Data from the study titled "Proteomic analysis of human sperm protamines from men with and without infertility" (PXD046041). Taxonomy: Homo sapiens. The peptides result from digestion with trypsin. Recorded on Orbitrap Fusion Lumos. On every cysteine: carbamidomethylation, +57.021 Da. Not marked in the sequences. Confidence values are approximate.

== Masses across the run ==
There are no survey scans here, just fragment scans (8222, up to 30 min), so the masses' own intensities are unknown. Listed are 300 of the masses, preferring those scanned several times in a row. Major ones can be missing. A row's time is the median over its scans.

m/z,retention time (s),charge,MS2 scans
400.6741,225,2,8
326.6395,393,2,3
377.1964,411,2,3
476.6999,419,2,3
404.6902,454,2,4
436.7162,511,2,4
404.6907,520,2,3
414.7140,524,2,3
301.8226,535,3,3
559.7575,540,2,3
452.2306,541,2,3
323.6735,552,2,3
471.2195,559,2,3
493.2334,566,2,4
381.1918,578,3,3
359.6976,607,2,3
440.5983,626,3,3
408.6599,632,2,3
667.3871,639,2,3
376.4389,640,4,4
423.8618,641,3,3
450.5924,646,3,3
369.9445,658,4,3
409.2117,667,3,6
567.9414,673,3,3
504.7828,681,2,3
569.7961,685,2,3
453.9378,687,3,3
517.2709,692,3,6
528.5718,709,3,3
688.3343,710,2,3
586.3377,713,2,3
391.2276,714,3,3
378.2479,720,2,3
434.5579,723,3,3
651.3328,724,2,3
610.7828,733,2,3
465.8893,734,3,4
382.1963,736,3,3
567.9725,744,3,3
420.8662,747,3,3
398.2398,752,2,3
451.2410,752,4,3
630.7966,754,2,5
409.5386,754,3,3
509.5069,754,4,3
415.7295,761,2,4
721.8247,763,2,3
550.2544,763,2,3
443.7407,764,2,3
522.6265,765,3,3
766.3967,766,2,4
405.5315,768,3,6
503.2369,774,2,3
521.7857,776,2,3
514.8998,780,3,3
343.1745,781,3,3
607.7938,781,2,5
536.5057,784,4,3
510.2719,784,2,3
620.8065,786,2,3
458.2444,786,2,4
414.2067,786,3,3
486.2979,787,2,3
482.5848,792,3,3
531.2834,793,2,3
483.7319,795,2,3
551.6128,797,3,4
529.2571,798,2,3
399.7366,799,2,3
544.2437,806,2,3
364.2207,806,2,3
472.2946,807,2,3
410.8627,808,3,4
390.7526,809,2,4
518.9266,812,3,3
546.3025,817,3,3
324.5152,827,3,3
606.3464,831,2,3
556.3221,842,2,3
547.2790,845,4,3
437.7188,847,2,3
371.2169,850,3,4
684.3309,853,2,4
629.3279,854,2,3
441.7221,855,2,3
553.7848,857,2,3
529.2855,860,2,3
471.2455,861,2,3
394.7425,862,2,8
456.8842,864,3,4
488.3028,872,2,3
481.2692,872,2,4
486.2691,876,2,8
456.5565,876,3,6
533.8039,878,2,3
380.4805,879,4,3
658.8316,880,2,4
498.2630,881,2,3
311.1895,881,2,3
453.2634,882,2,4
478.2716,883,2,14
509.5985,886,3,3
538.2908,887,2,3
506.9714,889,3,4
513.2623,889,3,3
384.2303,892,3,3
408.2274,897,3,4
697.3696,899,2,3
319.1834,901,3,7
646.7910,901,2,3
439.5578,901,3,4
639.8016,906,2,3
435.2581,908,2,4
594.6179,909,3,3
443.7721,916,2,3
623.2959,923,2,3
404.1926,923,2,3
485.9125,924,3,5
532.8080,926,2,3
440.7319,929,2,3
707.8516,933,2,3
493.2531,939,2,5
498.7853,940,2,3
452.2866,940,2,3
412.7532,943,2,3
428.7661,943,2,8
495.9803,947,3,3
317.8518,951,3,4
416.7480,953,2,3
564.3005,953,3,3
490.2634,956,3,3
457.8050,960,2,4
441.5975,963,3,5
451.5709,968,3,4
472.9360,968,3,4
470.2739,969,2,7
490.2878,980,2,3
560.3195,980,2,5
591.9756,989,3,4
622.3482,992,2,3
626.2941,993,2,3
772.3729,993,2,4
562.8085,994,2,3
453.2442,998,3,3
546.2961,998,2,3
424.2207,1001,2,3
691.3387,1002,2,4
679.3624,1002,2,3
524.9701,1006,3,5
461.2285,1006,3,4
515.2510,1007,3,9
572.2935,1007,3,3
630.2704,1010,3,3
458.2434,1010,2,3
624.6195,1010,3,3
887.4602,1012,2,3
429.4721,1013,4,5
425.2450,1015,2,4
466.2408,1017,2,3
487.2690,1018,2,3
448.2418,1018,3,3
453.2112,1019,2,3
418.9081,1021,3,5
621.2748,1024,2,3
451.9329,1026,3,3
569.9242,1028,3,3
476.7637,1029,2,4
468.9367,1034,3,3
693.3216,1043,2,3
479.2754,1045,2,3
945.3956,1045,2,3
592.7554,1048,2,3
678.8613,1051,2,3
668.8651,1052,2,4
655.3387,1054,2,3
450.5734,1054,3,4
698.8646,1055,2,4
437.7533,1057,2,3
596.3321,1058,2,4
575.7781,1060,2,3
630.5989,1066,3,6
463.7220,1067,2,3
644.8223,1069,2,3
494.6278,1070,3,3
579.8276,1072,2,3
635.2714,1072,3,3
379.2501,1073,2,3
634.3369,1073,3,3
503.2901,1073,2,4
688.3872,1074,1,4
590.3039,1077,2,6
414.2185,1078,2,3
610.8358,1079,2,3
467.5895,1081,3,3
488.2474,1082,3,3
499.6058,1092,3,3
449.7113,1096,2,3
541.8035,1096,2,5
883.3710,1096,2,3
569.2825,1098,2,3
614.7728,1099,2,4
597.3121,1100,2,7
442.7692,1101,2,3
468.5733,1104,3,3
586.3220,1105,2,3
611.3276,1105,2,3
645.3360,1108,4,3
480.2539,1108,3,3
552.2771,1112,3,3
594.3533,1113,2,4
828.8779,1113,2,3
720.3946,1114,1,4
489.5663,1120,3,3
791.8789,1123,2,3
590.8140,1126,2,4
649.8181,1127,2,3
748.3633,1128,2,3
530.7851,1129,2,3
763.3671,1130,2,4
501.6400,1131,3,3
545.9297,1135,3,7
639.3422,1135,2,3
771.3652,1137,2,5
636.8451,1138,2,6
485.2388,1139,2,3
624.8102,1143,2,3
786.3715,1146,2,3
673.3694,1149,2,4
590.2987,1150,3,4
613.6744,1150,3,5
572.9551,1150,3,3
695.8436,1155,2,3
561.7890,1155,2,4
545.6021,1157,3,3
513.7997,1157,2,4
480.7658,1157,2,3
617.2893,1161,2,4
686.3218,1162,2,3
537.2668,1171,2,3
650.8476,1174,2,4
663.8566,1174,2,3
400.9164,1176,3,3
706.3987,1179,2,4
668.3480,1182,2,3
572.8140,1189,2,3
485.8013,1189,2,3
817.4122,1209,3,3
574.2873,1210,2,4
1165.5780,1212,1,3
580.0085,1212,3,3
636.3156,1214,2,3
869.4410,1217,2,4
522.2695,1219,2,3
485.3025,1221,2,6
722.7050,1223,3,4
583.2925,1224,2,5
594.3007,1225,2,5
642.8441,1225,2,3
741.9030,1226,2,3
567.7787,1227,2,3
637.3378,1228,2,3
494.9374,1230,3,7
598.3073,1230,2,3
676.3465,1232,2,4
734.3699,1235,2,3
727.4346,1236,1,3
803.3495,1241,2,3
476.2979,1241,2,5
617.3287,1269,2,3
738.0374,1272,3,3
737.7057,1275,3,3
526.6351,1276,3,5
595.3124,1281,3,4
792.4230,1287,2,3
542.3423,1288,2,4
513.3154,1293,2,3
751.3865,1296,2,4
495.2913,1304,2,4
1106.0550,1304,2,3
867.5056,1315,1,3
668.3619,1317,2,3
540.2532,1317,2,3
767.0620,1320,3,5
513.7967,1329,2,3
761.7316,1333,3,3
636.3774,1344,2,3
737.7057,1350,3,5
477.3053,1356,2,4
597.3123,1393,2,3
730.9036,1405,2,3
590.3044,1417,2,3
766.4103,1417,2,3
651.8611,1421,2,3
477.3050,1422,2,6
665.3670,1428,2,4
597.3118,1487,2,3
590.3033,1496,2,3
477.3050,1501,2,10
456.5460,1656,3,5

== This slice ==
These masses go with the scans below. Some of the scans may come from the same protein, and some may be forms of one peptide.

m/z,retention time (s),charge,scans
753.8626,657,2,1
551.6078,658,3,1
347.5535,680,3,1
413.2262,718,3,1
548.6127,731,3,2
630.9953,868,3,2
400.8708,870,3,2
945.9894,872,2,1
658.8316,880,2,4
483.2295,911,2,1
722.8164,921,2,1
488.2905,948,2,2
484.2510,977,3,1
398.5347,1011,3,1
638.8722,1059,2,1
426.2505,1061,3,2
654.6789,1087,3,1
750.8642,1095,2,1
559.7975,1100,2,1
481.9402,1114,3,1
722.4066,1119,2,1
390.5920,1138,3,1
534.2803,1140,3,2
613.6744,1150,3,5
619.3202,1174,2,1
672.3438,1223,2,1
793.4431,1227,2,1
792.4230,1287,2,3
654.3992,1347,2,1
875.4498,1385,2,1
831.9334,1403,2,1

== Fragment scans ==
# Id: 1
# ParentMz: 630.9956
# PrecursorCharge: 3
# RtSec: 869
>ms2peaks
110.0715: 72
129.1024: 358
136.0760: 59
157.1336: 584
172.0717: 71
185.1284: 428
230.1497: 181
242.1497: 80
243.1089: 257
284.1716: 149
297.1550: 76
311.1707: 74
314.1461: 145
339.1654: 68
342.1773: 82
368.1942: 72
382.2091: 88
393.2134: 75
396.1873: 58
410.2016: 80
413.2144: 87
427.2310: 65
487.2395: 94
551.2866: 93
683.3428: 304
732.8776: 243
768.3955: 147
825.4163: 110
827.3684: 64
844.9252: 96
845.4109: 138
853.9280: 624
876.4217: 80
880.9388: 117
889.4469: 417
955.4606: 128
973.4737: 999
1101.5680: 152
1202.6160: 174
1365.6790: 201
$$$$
What each peak is: 284.1716 [y2] | 413.2144 [y3] | 876.4217 [y7] | 973.4737 [y8] | 487.2395 [y8^2+] | 1101.5680 [y9] | 551.2866 [y9^2+] | 1202.6160 [y10] | 1365.6790 [y11] | 683.3428 [y11^2+] | 732.8776 [y12^2+] | 768.3955 [y13^2+] | 825.4163 [y14^2+] | 853.9280 [y15^2+] | 889.4469 [y16^2+] | 185.1284 [b2] | 242.1497 [b3] | 427.2310 [b5] | 129.1024 [y1-18] | 396.1873 [y3-17] | 955.4606 [y8-18] | 844.9252 [y15-18^2+] | 845.4109 [y15-17^2+] | 880.9388 [y16-17^2+] | 339.1654 [b4-17] | 410.2016 [b5-17] | 157.1336 [a2] | 172.0717 [GN internal] | 230.1497 [TK internal] | 243.1089 [AGN internal] | 314.1461 [AGNA internal] | 342.1773 [GNAV internal] | 393.2134 [YTK internal] | 110.0715 [H immonium] | 136.0760 [Y immonium]
Peptide candidates:
#1 LAGNAVYTKPSFTQEHK (very high)

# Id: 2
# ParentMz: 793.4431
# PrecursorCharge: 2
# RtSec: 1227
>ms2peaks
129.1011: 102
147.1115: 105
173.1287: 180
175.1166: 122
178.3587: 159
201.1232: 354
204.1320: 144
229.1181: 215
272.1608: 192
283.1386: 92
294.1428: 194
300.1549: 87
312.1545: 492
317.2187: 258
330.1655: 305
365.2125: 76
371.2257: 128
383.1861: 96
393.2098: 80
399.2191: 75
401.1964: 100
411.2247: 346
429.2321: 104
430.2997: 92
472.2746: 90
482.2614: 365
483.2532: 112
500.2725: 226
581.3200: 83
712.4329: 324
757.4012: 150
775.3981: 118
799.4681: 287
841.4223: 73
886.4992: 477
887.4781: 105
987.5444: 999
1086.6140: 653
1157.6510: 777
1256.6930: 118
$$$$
What each peak is: 147.1115 [y1] | 204.1320 [y2] | 317.2187 [y3] | 430.2997 [y4] | 712.4329 [y7] | 799.4681 [y8] | 886.4992 [y9] | 987.5444 [y10] | 1086.6140 [y11] | 1157.6510 [y12] | 229.1181 [b2] | 330.1655 [b3] | 429.2321 [b4] | 500.2725 [b5] | 129.1011 [y1-18] | 312.1545 [b3-18] | 411.2247 [b4-18] | 482.2614 [b5-18] | 581.3200 [b6-18] | 201.1232 [a2] | 472.2746 [a5] | 272.1608 [TVA internal] | 283.1386 [PNA internal] | 371.2257 [VTVA internal]
Peptide candidates:
#1 EVTVAVTSSPNAILGK (very high)

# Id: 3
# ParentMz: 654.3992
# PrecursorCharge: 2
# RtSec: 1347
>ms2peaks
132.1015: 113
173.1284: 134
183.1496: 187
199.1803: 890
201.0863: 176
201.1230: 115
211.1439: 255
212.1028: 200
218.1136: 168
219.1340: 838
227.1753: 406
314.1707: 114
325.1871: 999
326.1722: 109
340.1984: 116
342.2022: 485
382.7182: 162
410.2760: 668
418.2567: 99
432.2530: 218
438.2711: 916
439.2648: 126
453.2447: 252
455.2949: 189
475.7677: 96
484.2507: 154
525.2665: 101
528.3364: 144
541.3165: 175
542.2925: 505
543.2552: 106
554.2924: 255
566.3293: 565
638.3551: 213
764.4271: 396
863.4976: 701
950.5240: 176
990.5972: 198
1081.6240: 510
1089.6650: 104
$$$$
What each peak is: 132.1015 [y1] | 219.1340 [y2] | 528.3364 [y5] | 1081.6240 [y10] | 541.3165 [y10^2+] | 227.1753 [b2] | 438.2711 [b4] | 439.2648 [b8^2+] | 990.5972 [b9] | 1089.6650 [b10] | 201.1230 [y2-18] | 199.1803 [a2] | 410.2760 [a4] | 325.1871 [LPN internal] | 326.1722 [DPL internal] | 340.1984 [PNK internal] | 554.2924 [PNKVD internal]
Peptide candidates:
#1 ILPNKVDPLVSL (very high)

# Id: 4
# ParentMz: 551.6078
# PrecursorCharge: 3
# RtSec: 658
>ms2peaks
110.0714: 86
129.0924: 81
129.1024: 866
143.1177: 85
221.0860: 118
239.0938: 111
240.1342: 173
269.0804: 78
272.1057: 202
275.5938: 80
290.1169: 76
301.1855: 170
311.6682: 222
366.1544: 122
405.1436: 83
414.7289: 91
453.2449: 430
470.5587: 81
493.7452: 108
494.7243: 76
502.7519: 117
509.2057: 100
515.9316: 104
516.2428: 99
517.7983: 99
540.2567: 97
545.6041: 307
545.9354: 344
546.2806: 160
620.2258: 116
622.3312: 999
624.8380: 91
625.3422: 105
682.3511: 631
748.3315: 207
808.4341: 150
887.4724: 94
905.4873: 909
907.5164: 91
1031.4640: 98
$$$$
What each peak is: nothing assigned
Peptide candidates: unassigned

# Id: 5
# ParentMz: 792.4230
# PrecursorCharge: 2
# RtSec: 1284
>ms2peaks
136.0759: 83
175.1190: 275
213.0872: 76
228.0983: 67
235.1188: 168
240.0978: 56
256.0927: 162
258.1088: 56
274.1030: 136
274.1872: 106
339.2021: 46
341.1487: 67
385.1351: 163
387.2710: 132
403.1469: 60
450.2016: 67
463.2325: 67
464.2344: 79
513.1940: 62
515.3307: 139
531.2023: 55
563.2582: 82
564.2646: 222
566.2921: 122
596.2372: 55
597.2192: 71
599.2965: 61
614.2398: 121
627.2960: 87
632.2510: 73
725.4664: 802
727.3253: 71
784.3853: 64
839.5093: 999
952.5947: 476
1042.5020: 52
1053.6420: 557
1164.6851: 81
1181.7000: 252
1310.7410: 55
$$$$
What each peak is: 175.1190 [y1] | 274.1872 [y2] | 387.2710 [y3] | 515.3307 [y4] | 725.4664 [y6] | 839.5093 [y7] | 952.5947 [y8] | 1053.6420 [y9] | 1181.7000 [y10] | 1310.7410 [y11] | 274.1030 [b3] | 403.1469 [b4] | 531.2023 [b5] | 632.2510 [b6] | 256.0927 [b3-18] | 385.1351 [b4-18] | 513.1940 [b5-18] | 614.2398 [b6-18] | 727.3253 [b7-18] | 240.0978 [EQ-18 internal] | 258.1088 [EQ internal] | 339.2021 [PIQ internal]
Peptide candidates:
#1 DGTEQTINPIQIVR (very high)

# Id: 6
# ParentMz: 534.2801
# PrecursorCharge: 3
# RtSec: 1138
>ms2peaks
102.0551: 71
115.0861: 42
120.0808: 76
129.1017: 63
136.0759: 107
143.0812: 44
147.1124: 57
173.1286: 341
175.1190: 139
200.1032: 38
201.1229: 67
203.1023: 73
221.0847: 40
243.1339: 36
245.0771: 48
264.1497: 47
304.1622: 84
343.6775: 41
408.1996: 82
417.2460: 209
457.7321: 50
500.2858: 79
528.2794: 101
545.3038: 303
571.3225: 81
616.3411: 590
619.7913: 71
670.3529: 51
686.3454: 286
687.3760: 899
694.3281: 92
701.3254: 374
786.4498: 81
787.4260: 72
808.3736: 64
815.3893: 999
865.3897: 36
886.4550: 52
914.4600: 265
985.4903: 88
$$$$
What each peak is: 175.1190 [y1] | 304.1622 [y2] | 417.2460 [y3] | 545.3038 [y4] | 616.3411 [y5] | 687.3760 [y6] | 786.4498 [y7] | 500.2858 [b4] | 571.3225 [b5] | 686.3454 [b6] | 343.6775 [b6^2+] | 815.3893 [b7] | 408.1996 [b7^2+] | 914.4600 [b8] | 457.7321 [b8^2+] | 985.4903 [b9] | 264.1497 [y4-18^2+] | 670.3529 [y6-17] | 528.2794 [prec-18^3+] | 115.0861 [AA-28 internal] | 143.0812 [AA internal] | 200.1032 [AQ internal] | 243.1339 [LE internal] | 245.0771 [DE internal] | 102.0551 [E immonium]
Peptide candidates:
#1 TRLEADEVAAQLER (very high)

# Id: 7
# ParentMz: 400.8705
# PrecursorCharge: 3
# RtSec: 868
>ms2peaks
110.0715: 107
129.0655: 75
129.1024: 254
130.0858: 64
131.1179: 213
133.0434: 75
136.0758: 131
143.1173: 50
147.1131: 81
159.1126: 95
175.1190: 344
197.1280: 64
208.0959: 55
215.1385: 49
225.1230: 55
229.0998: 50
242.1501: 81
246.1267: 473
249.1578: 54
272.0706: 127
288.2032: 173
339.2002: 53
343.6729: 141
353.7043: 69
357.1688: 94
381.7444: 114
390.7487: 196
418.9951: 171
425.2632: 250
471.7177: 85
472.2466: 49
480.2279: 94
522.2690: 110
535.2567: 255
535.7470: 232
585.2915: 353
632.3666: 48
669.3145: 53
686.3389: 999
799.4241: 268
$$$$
What each peak is: 175.1190 [y1] | 288.2032 [y2] | 425.2632 [y3] | 585.2915 [y4] | 686.3389 [y5] | 343.6729 [y5^2+] | 799.4241 [y6] | 480.2279 [y7^2+] | 242.1501 [b2] | 669.3145 [y5-17] | 471.7177 [y7-17^2+] | 535.2567 [y8-18^2+] | 535.7470 [y8-17^2+] | 225.1230 [b2-17] | 197.1280 [IT-18 internal] | 215.1385 [IT internal] | 110.0715 [H immonium] | 133.0434 [C(cam) immonium]
Peptide candidates:
#1 LQCITCHLR (very high)

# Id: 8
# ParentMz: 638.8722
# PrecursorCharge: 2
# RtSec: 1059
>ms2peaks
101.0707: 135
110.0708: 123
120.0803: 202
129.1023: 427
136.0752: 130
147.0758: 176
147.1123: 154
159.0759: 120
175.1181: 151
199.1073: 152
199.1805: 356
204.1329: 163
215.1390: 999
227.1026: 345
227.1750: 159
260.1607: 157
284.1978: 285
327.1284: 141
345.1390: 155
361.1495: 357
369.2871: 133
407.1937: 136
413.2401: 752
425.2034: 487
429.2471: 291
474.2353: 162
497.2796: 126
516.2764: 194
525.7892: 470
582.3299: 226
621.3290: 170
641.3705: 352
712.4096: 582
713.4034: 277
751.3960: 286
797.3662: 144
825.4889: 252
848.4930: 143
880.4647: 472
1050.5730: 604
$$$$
What each peak is: 147.1123 [y1] | 204.1329 [y2] | 429.2471 [y4] | 516.2764 [y5] | 880.4647 [y9] | 497.2796 [y10^2+] | 1050.5730 [y11] | 525.7892 [y11^2+] | 582.3299 [y12^2+] | 227.1750 [b2] | 284.1978 [b3] | 848.4930 [b9] | 129.1023 [y1-18] | 199.1805 [a2] | 101.0707 [Q immonium] | 110.0708 [H immonium]
Peptide candidates:
#1 LLGIGGHLSPQGK (very high)

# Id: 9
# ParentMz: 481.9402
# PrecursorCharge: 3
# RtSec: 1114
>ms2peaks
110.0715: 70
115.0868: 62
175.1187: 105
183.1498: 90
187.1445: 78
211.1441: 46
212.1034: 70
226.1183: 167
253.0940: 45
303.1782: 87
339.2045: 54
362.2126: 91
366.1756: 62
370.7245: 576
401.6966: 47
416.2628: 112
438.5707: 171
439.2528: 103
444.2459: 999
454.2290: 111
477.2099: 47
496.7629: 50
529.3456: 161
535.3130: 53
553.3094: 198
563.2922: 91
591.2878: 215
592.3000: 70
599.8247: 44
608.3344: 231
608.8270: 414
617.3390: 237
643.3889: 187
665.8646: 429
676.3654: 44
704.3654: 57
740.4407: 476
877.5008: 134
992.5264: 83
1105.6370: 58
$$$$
What each peak is: 175.1187 [y1] | 303.1782 [y2] | 416.2628 [y3] | 529.3456 [y4] | 643.3889 [y5] | 740.4407 [y6] | 370.7245 [y6^2+] | 877.5008 [y7] | 439.2528 [y7^2+] | 992.5264 [y8] | 496.7629 [y8^2+] | 553.3094 [y9^2+] | 617.3390 [y10^2+] | 665.8646 [y11^2+] | 444.2459 [y11^3+] | 211.1441 [b2] | 339.2045 [b3] | 362.2126 [y6-17^2+] | 608.3344 [y10-18^2+] | 608.8270 [y10-17^2+] | 183.1498 [a2] | 212.1034 [PN internal] | 226.1183 [PQ internal] | 253.0940 [DH internal] | 366.1756 [LDH internal] | 454.2290 [PQLD internal] | 591.2878 [PQLDH internal] | 110.0715 [H immonium]
Peptide candidates:
#1 LPQLDHPNLIQR (very high)

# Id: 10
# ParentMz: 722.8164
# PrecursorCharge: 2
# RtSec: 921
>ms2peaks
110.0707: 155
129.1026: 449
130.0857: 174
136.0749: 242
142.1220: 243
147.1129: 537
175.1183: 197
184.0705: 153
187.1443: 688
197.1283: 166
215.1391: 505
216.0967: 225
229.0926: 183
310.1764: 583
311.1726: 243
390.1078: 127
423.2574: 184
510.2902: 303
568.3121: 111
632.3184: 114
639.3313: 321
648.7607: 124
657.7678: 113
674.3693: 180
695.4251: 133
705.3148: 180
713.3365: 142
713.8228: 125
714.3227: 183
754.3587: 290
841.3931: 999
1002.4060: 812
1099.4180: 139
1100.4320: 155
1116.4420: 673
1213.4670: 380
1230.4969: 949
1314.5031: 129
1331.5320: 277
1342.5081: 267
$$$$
What each peak is: 147.1129 [y1] | 310.1764 [y2] | 423.2574 [y3] | 510.2902 [y4] | 639.3313 [y5] | 754.3587 [y6] | 841.3931 [y7] | 1116.4420 [y9] | 1230.4969 [y10] | 1331.5320 [y11] | 215.1391 [b2] | 129.1026 [y1-18] | 130.0857 [y1-17] | 1099.4180 [y9-17] | 1213.4670 [y10-17] | 1314.5031 [y11-17] | 657.7678 [y11-17^2+] | 197.1283 [b2-18] | 311.1726 [b3-18] | 187.1443 [a2] | 713.8228 [prec-18^2+] | 216.0967 [TN internal] | 390.1078 [NN[Deamidated]C internal] | 136.0749 [Y immonium] | 714.3227 [prec-18^2+ M+1]
Peptide candidates:
#1 LTNN[Deamidated]CSDESLYK (moderate)

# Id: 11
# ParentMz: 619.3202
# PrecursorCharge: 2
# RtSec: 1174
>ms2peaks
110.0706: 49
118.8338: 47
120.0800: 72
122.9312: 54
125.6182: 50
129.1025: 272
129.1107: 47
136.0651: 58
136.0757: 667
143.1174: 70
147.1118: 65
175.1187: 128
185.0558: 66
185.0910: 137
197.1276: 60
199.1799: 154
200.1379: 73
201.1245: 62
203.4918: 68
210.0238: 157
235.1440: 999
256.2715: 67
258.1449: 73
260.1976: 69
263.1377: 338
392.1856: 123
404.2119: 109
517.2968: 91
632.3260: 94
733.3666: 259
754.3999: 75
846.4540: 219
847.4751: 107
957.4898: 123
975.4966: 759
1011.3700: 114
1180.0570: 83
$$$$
What each peak is: 147.1118 [y1] | 404.2119 [y3] | 517.2968 [y4] | 632.3260 [y5] | 733.3666 [y6] | 846.4540 [y7] | 975.4966 [y8] | 263.1377 [b2] | 392.1856 [b3] | 129.1025 [y1-18] | 258.1449 [y2-17] | 957.4898 [y8-18] | 235.1440 [a2] | 136.0757 [Y immonium]
Peptide candidates:
#1 YVELTDLEQK (very high)

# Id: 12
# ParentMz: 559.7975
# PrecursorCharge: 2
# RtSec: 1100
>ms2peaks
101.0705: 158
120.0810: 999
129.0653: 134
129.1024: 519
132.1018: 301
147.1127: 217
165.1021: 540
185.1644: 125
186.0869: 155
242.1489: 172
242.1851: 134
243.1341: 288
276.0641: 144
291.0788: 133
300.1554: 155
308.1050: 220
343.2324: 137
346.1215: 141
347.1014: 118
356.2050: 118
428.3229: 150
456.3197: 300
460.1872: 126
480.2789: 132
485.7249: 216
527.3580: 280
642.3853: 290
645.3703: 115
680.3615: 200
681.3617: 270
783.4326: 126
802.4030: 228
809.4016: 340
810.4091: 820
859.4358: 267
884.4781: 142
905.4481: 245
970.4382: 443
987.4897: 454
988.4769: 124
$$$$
What each peak is: 132.1018 [y1] | 242.1851 [b2] | 343.2324 [b3] | 456.3197 [b4] | 527.3580 [b5] | 642.3853 [b6] | 802.4030 [b7] | 859.4358 [b8] | 987.4897 [b9] | 242.1489 [y2-18] | 243.1341 [y2-17] | 300.1554 [y3-17] | 460.1872 [y4-17] | 428.3229 [a4] | 347.1014 [ADC internal] | 101.0705 [Q immonium]
Peptide candidates:
#1 KITIADCGQL (very high)

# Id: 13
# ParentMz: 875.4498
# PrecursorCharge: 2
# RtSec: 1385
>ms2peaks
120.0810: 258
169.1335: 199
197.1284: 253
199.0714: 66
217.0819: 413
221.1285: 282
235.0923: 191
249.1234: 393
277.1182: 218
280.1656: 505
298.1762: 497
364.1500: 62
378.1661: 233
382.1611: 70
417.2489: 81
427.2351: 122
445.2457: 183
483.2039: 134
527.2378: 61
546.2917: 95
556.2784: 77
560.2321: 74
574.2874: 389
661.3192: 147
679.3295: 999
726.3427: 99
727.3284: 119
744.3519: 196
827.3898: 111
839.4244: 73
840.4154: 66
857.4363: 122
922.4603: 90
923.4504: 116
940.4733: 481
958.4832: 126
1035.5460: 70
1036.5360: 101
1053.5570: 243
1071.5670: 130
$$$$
What each peak is: 235.0923 [y2] | 382.1611 [y3] | 483.2039 [y4] | 679.3295 [y6] | 744.3519 [b7] | 857.4363 [b8] | 958.4832 [b9] | 1071.5670 [b10] | 217.0819 [y2-18] | 364.1500 [y3-18] | 661.3192 [y6-18] | 726.3427 [b7-18] | 727.3284 [b7-17] | 839.4244 [b8-18] | 840.4154 [b8-17] | 940.4733 [b9-18] | 1053.5570 [b10-18] | 169.1335 [PV-28 internal] | 197.1284 [PV internal] | 221.1285 [TF-28 internal] | 249.1234 [TF internal] | 277.1182 [FE internal] | 280.1656 [PVT-18 internal] | 298.1762 [PVT internal] | 378.1661 [TFE internal] | 445.2457 [PVTF internal] | 574.2874 [PVTFE internal] | 120.0810 [F immonium]
Peptide candidates:
#1 LATQSNEITIPVTFES (high)

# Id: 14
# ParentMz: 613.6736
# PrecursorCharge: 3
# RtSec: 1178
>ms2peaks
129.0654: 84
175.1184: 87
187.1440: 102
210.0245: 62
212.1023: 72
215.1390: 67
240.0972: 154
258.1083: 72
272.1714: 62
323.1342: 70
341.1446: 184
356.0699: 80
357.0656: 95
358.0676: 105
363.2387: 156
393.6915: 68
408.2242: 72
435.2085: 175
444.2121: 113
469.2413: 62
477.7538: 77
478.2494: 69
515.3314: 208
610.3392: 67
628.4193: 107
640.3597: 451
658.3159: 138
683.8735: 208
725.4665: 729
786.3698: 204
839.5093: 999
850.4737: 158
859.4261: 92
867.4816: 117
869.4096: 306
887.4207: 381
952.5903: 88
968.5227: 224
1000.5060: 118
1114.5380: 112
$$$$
Relative to scan 5, the neutral mass is about 255.17 Da heavier. The peaks in common include that scan's y1, y4, y6, y7 and y8. Moved by the same mass: that scan's b4 to 658.3159 (b6 here), b5 to 786.3698 (b7 here), b6 to 887.4207 (b8 here).
What each peak is: 175.1184 [y1] | 515.3314 [y4] | 628.4193 [y5] | 725.4665 [y6] | 363.2387 [y6^2+] | 839.5093 [y7] | 952.5903 [y8] | 658.3159 [b6] | 786.3698 [b7] | 393.6915 [b7^2+] | 887.4207 [b8] | 444.2121 [b8^2+] | 1000.5060 [b9] | 1114.5380 [b10] | 869.4096 [b8-18] | 435.2085 [b8-18^2+] | 859.4261 [a8] | 187.1440 [TI-28 internal] | 212.1023 [NP internal] | 215.1390 [TI internal] | 240.0972 [EQ-18 internal] | 258.1083 [EQ internal]
Peptide candidates:
#1 VRDGTEQTINPIQIVR (very high)

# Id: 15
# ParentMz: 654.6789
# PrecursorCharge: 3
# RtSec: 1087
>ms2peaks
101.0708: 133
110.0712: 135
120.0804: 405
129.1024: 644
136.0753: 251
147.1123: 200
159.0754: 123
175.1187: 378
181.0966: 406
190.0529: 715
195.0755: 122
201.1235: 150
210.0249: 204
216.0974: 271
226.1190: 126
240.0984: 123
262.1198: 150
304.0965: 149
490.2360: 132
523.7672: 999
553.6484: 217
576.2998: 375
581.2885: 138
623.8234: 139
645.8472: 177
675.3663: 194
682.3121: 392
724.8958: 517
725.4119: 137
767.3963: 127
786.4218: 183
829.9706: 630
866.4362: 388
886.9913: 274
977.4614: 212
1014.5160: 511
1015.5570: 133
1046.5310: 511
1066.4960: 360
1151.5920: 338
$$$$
What each peak is: 175.1187 [y1] | 1151.5920 [y12] | 576.2998 [y12^2+] | 675.3663 [y14^2+] | 724.8958 [y15^2+] | 829.9706 [y17^2+] | 553.6484 [y17^3+] | 886.9913 [y18^2+] | 190.0529 [b1] | 304.0965 [b2] | 240.0984 [b2-64] | 226.1190 [AGP internal] | 110.0712 [H immonium]
Peptide candidates:
#1 [Acetyl]-M[Oxidation]NPIVVVHGGGAGPISKDR (high)

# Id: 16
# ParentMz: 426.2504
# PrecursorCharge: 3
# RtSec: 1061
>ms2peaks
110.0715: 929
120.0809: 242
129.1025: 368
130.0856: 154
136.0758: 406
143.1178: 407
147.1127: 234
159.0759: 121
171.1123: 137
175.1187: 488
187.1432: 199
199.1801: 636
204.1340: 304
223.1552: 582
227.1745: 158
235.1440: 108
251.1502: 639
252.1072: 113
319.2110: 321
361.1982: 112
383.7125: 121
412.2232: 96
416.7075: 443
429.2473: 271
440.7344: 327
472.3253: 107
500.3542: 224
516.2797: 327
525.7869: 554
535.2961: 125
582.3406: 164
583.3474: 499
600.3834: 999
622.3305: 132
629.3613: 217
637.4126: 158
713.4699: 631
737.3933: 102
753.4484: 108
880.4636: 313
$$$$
The same neutral mass as scan 8, in a different charge state and at about the same time. Shared peaks include that scan's b2, y1, y2, y4, y5, y9 and y11^2+.
What each peak is: 147.1127 [y1] | 204.1340 [y2] | 429.2473 [y4] | 516.2797 [y5] | 629.3613 [y6] | 383.7125 [y7^2+] | 412.2232 [y8^2+] | 880.4636 [y9] | 440.7344 [y9^2+] | 525.7869 [y11^2+] | 227.1745 [b2] | 129.1025 [y1-18] | 130.0856 [y1-17] | 199.1801 [a2] | 252.1072 [GGH internal] | 110.0715 [H immonium]
Peptide candidates:
#1 LLGIGGHLSPQGK (very high)

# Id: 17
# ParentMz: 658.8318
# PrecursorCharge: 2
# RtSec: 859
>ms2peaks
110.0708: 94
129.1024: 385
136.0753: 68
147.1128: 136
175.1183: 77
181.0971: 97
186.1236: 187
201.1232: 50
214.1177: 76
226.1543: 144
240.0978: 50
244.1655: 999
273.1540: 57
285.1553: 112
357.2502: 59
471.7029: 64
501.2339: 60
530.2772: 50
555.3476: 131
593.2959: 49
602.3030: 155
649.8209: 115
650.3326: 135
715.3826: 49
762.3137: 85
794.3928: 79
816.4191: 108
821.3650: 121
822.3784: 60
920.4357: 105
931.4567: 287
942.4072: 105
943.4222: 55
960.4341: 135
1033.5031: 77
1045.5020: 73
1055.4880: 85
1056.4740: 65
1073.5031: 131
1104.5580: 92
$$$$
What each peak is: 147.1128 [y1] | 244.1655 [y2] | 357.2502 [y3] | 555.3476 [y5] | 715.3826 [y6] | 816.4191 [y7] | 931.4567 [y8] | 530.2772 [y9^2+] | 602.3030 [y11^2+] | 501.2339 [b5] | 762.3137 [b7] | 1073.5031 [b10] | 129.1024 [y1-18] | 226.1543 [y2-18] | 593.2959 [y11-18^2+] | 240.0978 [b3-18] | 942.4072 [b9-18] | 471.7029 [b9-18^2+] | 1055.4880 [b10-18] | 1056.4740 [b10-17] | 1045.5020 [a10] | 649.8209 [prec-18^2+] | 186.1236 [GK internal] | 273.1540 [SGK internal]
Peptide candidates:
#1 [Acetyl]-ASGKDTCPTLPK (very high)

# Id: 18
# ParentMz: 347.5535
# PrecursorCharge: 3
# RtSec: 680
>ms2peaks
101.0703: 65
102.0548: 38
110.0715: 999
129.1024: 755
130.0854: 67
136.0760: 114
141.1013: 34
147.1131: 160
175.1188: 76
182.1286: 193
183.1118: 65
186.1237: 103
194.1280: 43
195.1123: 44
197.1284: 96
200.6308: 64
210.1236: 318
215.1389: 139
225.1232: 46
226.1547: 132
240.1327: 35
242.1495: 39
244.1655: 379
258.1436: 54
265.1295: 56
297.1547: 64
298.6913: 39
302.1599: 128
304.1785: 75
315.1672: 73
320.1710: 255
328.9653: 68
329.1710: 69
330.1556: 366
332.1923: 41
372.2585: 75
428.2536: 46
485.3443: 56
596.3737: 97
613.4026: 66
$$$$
What each peak is: 147.1131 [y1] | 244.1655 [y2] | 372.2585 [y3] | 485.3443 [y4] | 613.4026 [y5] | 186.1237 [b2] | 315.1672 [b3] | 428.2536 [b4] | 129.1024 [y1-18] | 130.0854 [y1-17] | 226.1547 [y2-18] | 596.3737 [y5-17] | 298.6913 [y5-17^2+] | 297.1547 [b3-18] | 101.0703 [Q immonium] | 102.0548 [E immonium]
Peptide candidates:
#1 GKEIQLKPK (very high)

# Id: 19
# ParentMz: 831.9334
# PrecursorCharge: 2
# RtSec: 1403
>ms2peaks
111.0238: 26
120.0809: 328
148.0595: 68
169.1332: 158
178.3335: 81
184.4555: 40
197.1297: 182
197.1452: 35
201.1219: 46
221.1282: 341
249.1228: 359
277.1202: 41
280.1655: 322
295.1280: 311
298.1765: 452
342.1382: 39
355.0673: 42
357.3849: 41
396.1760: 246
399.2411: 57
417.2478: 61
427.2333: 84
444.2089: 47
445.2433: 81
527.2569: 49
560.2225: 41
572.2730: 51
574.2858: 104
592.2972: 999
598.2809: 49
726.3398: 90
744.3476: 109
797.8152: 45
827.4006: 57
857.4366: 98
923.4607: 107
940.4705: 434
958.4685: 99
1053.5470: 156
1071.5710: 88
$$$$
Against scan 13, this peptide measures about 87.03 Da lighter. The peaks in common include scan 13's b7, b8, b9 and b10. Moved by the same mass: that scan's y2 to 148.0595 (y1 here), y3 to 295.1280 (y2 here), y4 to 396.1760 (y3 here), y6 to 592.2972 (y5 here).
What each peak is: 148.0595 [y1] | 295.1280 [y2] | 396.1760 [y3] | 592.2972 [y5] | 744.3476 [b7] | 857.4366 [b8] | 958.4685 [b9] | 1071.5710 [b10] | 277.1202 [y2-18] | 574.2858 [y5-18] | 598.2809 [b6-17] | 726.3398 [b7-18] | 940.4705 [b9-18] | 1053.5470 [b10-18] | 169.1332 [PV-28 internal] | 197.1297 [PV internal] | 201.1219 [VT internal] | 221.1282 [TF-28 internal] | 249.1228 [TF internal] | 280.1655 [PVT-18 internal] | 298.1765 [PVT internal] | 444.2089 [SNEI internal] | 445.2433 [PVTF internal] | 120.0809 [F immonium]
Peptide candidates:
#1 LATQSNEITIPVTFE (very high)

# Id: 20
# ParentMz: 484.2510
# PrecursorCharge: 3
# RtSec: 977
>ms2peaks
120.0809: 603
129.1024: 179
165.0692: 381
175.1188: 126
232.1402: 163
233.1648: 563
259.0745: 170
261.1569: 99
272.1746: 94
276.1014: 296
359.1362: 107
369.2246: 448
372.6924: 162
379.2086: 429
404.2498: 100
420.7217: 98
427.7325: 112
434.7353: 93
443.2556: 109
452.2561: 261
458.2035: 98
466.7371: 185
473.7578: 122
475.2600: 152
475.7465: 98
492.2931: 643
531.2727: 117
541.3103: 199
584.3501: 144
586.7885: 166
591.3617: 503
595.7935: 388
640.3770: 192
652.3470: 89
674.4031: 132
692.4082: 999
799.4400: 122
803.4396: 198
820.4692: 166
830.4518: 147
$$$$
What each peak is: 175.1188 [y1] | 272.1746 [y2] | 369.2246 [y3] | 584.3501 [y5] | 799.4400 [y7] | 473.7578 [y8^2+] | 531.2727 [y9^2+] | 595.7935 [y10^2+] | 261.1569 [b2] | 586.7885 [y10-18^2+] | 233.1648 [a2] | 120.0809 [F immonium]
Peptide candidates:
#1 FIEDFSQSKPPR (very high)

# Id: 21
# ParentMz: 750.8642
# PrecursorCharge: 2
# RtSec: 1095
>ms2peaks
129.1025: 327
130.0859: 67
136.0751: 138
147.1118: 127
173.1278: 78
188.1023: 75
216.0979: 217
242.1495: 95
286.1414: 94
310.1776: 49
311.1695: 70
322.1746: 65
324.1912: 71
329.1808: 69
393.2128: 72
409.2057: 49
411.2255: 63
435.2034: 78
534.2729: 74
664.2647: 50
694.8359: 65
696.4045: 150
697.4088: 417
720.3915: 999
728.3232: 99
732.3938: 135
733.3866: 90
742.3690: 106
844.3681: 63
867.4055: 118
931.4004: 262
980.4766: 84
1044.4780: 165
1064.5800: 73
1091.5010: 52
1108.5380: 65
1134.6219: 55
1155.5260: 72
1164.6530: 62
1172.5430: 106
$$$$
What each peak is: 147.1118 [y1] | 435.2034 [y3] | 534.2729 [y4] | 844.3681 [y6] | 931.4004 [y7] | 1044.4780 [y8] | 1172.5430 [y9] | 216.0979 [b2] | 329.1808 [b3] | 129.1025 [y1-18] | 130.0859 [y1-17] | 867.4055 [y7-64] | 1108.5380 [y9-64] | 1155.5260 [y9-17] | 311.1695 [b3-18] | 188.1023 [a2] | 136.0751 [Y immonium]
Peptide candidates:
#1 NTLQISYM[Oxidation]VCQK (very high)

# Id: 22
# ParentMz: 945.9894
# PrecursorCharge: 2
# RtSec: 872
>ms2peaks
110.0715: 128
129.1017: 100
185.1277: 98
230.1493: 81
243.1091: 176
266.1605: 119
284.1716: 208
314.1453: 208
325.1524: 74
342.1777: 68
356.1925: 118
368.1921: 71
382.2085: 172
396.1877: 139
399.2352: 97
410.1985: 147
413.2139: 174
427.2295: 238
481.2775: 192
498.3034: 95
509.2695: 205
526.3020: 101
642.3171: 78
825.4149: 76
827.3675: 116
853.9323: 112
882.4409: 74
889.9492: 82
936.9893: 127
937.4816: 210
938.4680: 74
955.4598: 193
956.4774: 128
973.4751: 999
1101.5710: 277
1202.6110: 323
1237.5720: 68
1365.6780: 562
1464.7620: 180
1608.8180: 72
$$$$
Same neutral mass as scan 1, at another charge and at about the same time. Shared peaks include scan 1's y2, y3, y8, y9, y10, y11, y14^2+ and y15^2+.
What each peak is: 284.1716 [y2] | 413.2139 [y3] | 642.3171 [y5] | 973.4751 [y8] | 1101.5710 [y9] | 1202.6110 [y10] | 1365.6780 [y11] | 1464.7620 [y12] | 825.4149 [y14^2+] | 853.9323 [y15^2+] | 185.1277 [b2] | 356.1925 [b4] | 427.2295 [b5] | 526.3020 [b6] | 129.1017 [y1-18] | 266.1605 [y2-18] | 396.1877 [y3-17] | 955.4598 [y8-18] | 410.1985 [b5-17] | 509.2695 [b6-17] | 399.2352 [a5] | 498.3034 [a6] | 936.9893 [prec-18^2+] | 937.4816 [prec-17^2+] | 230.1493 [TK internal] | 243.1091 [AGN internal] | 314.1453 [AGNA internal] | 342.1777 [GNAV internal] | 110.0715 [H immonium]
Peptide candidates:
#1 LAGNAVYTKPSFTQEHK (very high)

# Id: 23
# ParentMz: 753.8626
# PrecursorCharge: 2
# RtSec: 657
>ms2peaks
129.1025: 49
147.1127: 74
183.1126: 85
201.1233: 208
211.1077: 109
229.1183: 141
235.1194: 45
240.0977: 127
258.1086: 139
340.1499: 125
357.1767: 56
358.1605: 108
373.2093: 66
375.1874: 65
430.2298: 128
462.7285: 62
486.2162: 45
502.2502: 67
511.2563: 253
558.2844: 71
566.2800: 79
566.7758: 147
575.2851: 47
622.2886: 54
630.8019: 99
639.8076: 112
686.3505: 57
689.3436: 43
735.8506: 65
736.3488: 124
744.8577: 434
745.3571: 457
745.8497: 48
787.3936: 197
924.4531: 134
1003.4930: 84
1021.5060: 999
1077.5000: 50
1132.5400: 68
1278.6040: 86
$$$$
What each peak is: 147.1127 [y1] | 373.2093 [y3] | 430.2298 [y4] | 558.2844 [y5] | 686.3505 [y6] | 787.3936 [y7] | 924.4531 [y8] | 462.7285 [y8^2+] | 1021.5060 [y9] | 511.2563 [y9^2+] | 575.2851 [y10^2+] | 1278.6040 [y11] | 639.8076 [y11^2+] | 689.3436 [y12^2+] | 229.1183 [b2] | 358.1605 [b3] | 486.2162 [b4] | 1077.5000 [b9] | 129.1025 [y1-18] | 1003.4930 [y9-18] | 502.2502 [y9-18^2+] | 1132.5400 [y10-17] | 566.2800 [y10-18^2+] | 566.7758 [y10-17^2+] | 630.8019 [y11-18^2+] | 211.1077 [b2-18] | 340.1499 [b3-18] | 201.1233 [a2] | 744.8577 [prec-18^2+] | 235.1194 [PH internal] | 240.0977 [EQ-18 internal] | 258.1086 [EQ internal] | 357.1767 [VEQ internal] | 745.3571 [prec-18^2+ M+1]
Peptide candidates:
#1 EVEQPHTQQGPEK (very high)

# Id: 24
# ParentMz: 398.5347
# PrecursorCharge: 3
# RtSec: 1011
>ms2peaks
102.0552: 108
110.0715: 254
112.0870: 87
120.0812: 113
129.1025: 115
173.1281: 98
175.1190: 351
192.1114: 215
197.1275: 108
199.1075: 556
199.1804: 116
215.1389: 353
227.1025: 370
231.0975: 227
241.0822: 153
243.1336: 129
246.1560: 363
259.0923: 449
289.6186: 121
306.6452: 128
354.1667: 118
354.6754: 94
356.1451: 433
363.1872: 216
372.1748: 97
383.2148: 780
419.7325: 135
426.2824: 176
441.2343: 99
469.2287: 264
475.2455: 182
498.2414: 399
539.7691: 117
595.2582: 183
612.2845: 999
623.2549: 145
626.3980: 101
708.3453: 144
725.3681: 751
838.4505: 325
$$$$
What each peak is: 175.1190 [y1] | 246.1560 [y2] | 383.2148 [y3] | 192.1114 [y3^2+] | 498.2414 [y4] | 612.2845 [y5] | 306.6452 [y5^2+] | 725.3681 [y6] | 363.1872 [y6^2+] | 838.4505 [y7] | 419.7325 [y7^2+] | 227.1025 [b2] | 356.1451 [b3] | 469.2287 [b4] | 595.2582 [y5-17] | 708.3453 [y6-17] | 354.6754 [y6-17^2+] | 475.2455 [y8-18^2+] | 539.7691 [y9-18^2+] | 199.1075 [a2] | 441.2343 [a4] | 215.1389 [EL-28 internal] | 231.0975 [EE-28 internal] | 241.0822 [EE-18 internal] | 243.1336 [EL internal] | 259.0923 [EE internal] | 354.1667 [EEL-18 internal] | 372.1748 [EEL internal] | 102.0552 [E immonium] | 110.0715 [H immonium] | 112.0870 [R-17 immonium]
Peptide candidates:
#1 PEELLNDHAR (very high)

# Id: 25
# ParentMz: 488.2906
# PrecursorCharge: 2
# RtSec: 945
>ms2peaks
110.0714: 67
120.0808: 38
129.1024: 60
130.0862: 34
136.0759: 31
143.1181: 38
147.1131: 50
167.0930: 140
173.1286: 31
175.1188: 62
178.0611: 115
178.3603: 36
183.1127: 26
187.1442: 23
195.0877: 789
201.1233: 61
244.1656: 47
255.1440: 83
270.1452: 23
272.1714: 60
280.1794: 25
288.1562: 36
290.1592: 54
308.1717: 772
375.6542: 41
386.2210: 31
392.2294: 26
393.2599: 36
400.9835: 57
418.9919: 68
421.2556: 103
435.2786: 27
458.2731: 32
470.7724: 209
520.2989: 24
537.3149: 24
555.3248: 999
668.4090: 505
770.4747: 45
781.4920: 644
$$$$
What each peak is: 175.1188 [y1] | 272.1714 [y2] | 458.2731 [y4] | 555.3248 [y5] | 668.4090 [y6] | 781.4920 [y7] | 195.0877 [b2] | 308.1717 [b3] | 421.2556 [b4] | 255.1440 [y2-17] | 537.3149 [y5-18] | 290.1592 [b3-18] | 392.2294 [b8-18^2+] | 167.0930 [a2] | 280.1794 [a3] | 393.2599 [a4] | 110.0714 [H immonium]
Peptide candidates:
#1 GHLLPSVPR (very high)

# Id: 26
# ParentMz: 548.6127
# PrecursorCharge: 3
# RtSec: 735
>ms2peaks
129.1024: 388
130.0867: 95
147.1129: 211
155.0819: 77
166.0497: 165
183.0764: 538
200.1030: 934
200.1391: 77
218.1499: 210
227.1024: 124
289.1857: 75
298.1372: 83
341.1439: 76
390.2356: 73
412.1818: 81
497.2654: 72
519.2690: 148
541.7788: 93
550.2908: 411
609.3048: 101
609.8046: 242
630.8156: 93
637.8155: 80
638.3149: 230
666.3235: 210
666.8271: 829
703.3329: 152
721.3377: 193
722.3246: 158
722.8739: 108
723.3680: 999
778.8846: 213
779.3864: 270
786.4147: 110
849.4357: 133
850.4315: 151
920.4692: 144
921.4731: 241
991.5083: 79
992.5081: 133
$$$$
What each peak is: 147.1129 [y1] | 218.1499 [y2] | 289.1857 [y3] | 390.2356 [y4] | 721.3377 [y7] | 849.4357 [y8] | 920.4692 [y9] | 991.5083 [y10] | 609.3048 [y12^2+] | 637.8155 [y13^2+] | 666.3235 [y14^2+] | 722.8739 [y15^2+] | 200.1030 [b2] | 129.1024 [y1-18] | 130.0867 [y1-17] | 200.1391 [y2-18] | 703.3329 [y7-18] | 183.0764 [b2-17] | 992.5081 [b11-18] | 155.0819 [GP internal] | 227.1024 [PE internal] | 341.1439 [GGPE internal]
Peptide candidates:
#1 AQLGGPEAAKSDETAAK (very high)

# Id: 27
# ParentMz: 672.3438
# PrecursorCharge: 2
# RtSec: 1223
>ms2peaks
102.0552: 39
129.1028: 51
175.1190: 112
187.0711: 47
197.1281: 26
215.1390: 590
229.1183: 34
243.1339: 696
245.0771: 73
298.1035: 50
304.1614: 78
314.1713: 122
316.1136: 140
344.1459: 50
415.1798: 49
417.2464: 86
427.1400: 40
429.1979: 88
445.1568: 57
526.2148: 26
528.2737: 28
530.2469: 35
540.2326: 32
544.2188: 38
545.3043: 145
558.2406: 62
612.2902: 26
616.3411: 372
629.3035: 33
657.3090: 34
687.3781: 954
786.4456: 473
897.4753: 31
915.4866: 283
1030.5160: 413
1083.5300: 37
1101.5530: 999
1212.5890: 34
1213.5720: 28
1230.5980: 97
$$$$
Compared with scan 6, the neutral mass is about 257.15 Da lighter. Shared peaks include scan 6's y1, y2, y3, y4, y5, y6 and y7. Moved by the same mass: that scan's b4 to 243.1339 (b2 here), b5 to 314.1713 (b3 here), b6 to 429.1979 (b4 here), b7 to 558.2406 (b5 here), b8 to 657.3090 (b6 here).
What each peak is: 175.1190 [y1] | 304.1614 [y2] | 417.2464 [y3] | 545.3043 [y4] | 616.3411 [y5] | 687.3781 [y6] | 786.4456 [y7] | 915.4866 [y8] | 1030.5160 [y9] | 1101.5530 [y10] | 1230.5980 [y11] | 243.1339 [b2] | 314.1713 [b3] | 429.1979 [b4] | 558.2406 [b5] | 657.3090 [b6] | 528.2737 [y4-17] | 897.4753 [y8-18] | 1212.5890 [y11-18] | 1213.5720 [y11-17] | 540.2326 [b5-18] | 215.1390 [a2] | 530.2469 [a5] | 187.0711 [AD internal] | 229.1183 [EV internal] | 245.0771 [DE internal] | 298.1035 [EAD-18 internal] | 316.1136 [EAD internal] | 344.1459 [DEV internal] | 415.1798 [ADEV internal] | 445.1568 [EADE internal] | 102.0552 [E immonium]
Peptide candidates:
#1 LEADEVAAQLER (very high)

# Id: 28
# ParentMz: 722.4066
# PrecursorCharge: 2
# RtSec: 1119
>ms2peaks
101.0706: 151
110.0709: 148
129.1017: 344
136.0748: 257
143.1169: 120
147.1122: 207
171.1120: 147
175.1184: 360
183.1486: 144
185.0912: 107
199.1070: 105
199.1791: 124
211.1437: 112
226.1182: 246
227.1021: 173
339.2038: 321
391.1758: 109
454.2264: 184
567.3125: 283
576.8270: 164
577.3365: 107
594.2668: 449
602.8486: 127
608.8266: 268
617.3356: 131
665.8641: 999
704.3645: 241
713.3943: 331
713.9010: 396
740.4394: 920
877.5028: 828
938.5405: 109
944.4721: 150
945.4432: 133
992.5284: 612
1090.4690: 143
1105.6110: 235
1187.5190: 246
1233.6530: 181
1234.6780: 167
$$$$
The same neutral mass as scan 9, in a different charge state and at about the same time. The peaks in common include that scan's b2, b3, y1, y6, y7, y8, y10^2+ and y11^2+.
What each peak is: 175.1184 [y1] | 740.4394 [y6] | 877.5028 [y7] | 992.5284 [y8] | 1105.6110 [y9] | 1233.6530 [y10] | 617.3356 [y10^2+] | 665.8641 [y11^2+] | 211.1437 [b2] | 339.2038 [b3] | 567.3125 [b5] | 704.3645 [b6] | 608.8266 [y10-17^2+] | 183.1486 [a2] | 713.3943 [prec-18^2+] | 713.9010 [prec-17^2+] | 226.1182 [PQ internal] | 454.2264 [PQLD internal] | 101.0706 [Q immonium] | 110.0709 [H immonium]
Peptide candidates:
#1 LPQLDHPNLIQR (very high)

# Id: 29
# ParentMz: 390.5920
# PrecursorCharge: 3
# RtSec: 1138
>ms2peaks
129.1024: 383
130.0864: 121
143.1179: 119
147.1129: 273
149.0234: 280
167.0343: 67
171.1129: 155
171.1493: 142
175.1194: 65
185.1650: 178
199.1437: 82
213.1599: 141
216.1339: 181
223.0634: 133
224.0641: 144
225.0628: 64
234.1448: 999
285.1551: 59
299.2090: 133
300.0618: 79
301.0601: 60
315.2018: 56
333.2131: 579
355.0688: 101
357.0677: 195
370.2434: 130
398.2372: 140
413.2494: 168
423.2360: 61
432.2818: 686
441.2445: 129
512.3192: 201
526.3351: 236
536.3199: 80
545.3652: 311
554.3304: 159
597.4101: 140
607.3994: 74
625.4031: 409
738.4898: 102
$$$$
What each peak is: 147.1129 [y1] | 234.1448 [y2] | 333.2131 [y3] | 432.2818 [y4] | 545.3652 [y5] | 512.3192 [b6] | 625.4031 [b7] | 738.4898 [b8] | 129.1024 [y1-18] | 130.0864 [y1-17] | 216.1339 [y2-18] | 315.2018 [y3-18] | 597.4101 [a7] | 143.1179 [GL-28 internal] | 171.1129 [GL internal] | 171.1493 [VV-28 internal] | 185.1650 [IV-28 internal] | 199.1437 [VV internal] | 213.1599 [IV internal] | 285.1551 [GLGG internal] | 299.2090 [KGL internal]
Peptide candidates:
#1 VKGLGGLIVVSK (very high)

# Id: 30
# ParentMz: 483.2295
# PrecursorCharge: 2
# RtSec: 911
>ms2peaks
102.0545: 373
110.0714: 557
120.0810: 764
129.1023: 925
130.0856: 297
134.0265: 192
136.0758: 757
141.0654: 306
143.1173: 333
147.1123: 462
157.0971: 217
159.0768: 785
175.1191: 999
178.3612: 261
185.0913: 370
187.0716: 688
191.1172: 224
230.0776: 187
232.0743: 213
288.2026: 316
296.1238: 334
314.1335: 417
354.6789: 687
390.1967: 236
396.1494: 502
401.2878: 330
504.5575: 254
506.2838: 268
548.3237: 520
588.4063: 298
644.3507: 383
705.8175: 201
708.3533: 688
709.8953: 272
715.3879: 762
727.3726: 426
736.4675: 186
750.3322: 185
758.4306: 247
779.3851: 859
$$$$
What each peak is: 175.1191 [y1] | 288.2026 [y2] | 401.2878 [y3] | 548.3237 [y4] | 708.3533 [y5] | 354.6789 [y5^2+] | 779.3851 [y6] | 390.1967 [y6^2+] | 187.0716 [b2] | 644.3507 [y5-64] | 715.3879 [y6-64] | 159.0768 [a2] | 102.0545 [E immonium]
Peptide candidates:
#1 GEACM[Oxidation]LLR (very high)

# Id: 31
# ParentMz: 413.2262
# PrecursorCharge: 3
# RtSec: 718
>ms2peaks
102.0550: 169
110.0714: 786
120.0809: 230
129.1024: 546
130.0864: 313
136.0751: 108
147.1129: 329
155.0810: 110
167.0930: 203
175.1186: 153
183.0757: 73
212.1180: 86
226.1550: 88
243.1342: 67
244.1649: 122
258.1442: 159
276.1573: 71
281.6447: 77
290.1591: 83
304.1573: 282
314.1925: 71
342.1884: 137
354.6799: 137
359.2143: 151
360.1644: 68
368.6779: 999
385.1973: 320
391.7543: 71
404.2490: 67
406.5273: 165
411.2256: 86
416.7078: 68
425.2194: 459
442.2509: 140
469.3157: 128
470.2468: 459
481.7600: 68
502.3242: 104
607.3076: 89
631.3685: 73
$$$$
What each peak is: 147.1129 [y1] | 276.1573 [y2] | 502.3242 [y4] | 631.3685 [y5] | 342.1884 [b4] | 470.2468 [b5] | 607.3076 [b6] | 304.1573 [b6^2+] | 368.6779 [b7^2+] | 425.2194 [b8^2+] | 481.7600 [b9^2+] | 129.1024 [y1-18] | 130.0864 [y1-17] | 258.1442 [y2-18] | 360.1644 [b7-17^2+] | 416.7078 [b8-17^2+] | 314.1925 [a4] | 442.2509 [a5] | 243.1342 [EL internal] | 102.0550 [E immonium] | 110.0714 [H immonium]
Peptide candidates:
#1 RGGAQHELLEK (very high)

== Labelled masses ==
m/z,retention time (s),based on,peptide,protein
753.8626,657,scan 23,EVEQPHTQQGPEK,LRRC37A (or a close relative)
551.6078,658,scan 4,unlabelled,-
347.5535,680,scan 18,GKEIQLKPK,HMGB4
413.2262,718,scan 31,RGGAQHELLEK,C1orf202
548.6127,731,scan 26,AQLGGPEAAKSDETAAK,HSPB1
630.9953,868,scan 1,LAGNAVYTKPSFTQEHK,LRRC37A (or a close relative)
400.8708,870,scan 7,LQCITCHLR,PATE3
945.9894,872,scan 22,LAGNAVYTKPSFTQEHK,LRRC37A (or a close relative)
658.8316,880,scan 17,[Acetyl]-ASGKDTCPTLPK,SPMIP10
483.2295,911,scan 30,GEACM[Oxidation]LLR,PATE3
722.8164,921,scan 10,LTNN[Deamidated]CSDESLYK (uncertain),"SPMIP10, if the peptide is right"
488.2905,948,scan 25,GHLLPSVPR,CFAP126
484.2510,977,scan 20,FIEDFSQSKPPR,CIMIP2A
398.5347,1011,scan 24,PEELLNDHAR,SPANXB1 (or a close relative)
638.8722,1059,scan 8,LLGIGGHLSPQGK,CELSR2
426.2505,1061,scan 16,LLGIGGHLSPQGK,CELSR2
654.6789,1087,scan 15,[Acetyl]-M[Oxidation]NPIVVVHGGGAGPISKDR,ASRGL1
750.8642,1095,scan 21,NTLQISYM[Oxidation]VCQK,PATE3
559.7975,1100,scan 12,KITIADCGQL,PPIA
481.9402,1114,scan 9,LPQLDHPNLIQR,CIMIP2A
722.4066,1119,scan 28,LPQLDHPNLIQR,CIMIP2A
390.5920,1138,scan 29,VKGLGGLIVVSK,ASRGL1
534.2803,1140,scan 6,TRLEADEVAAQLER,ODF2
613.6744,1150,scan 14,VRDGTEQTINPIQIVR,PRSS37
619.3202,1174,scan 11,YVELTDLEQK,ROPN1L
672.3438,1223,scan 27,LEADEVAAQLER,ODF2
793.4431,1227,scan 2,EVTVAVTSSPNAILGK,TGM4
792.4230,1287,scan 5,DGTEQTINPIQIVR,PRSS37
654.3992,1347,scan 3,ILPNKVDPLVSL,PSMC5
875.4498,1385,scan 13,LATQSNEITIPVTFES,HSPB1
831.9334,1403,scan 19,LATQSNEITIPVTFE,HSPB1

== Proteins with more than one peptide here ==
- Scans 1, 22 and 23: 2 peptides of Leucine-rich repeat-containing protein 37A (LRRC37A, A6NMS7). These scans cover residues 1213-1242 of its 1700 residues. Each could also come from a close relative.
- Scans 5 and 14: 2 peptides of Probable inactive serine protease 37 (PRSS37, A4D1T9). These scans cover residues 72-87 of its 235 residues.
- Scans 6 and 27: 2 peptides of Outer dense fiber protein 2 (ODF2, Q5BJF6). These scans cover residues 553-566 of its 829 residues.
- Scans 7, 21 and 30: 3 peptides of Prostate and testis expressed protein 3 (PATE3, B3GLJ2). These scans cover residues 21-29, 47-54 and 59-70 of its 98 residues.
- Scans 9, 20 and 28: 2 peptides of Ciliary microtubule inner protein 2A (CIMIP2A, Q6J272). These scans cover residues 64-75 and 202-213 of its 317 residues.
- Scans 13, 19 and 26: 3 peptides of Heat shock protein beta-1 (HSPB1, P04792). These scans cover residues 172-187 and 189-205 of its 205 residues.
- Scans 15 and 29: 2 peptides of Isoaspartyl peptidase/L-asparaginase (ASRGL1, Q7L266). These scans cover residues 1-19 and 259-270 of its 308 residues.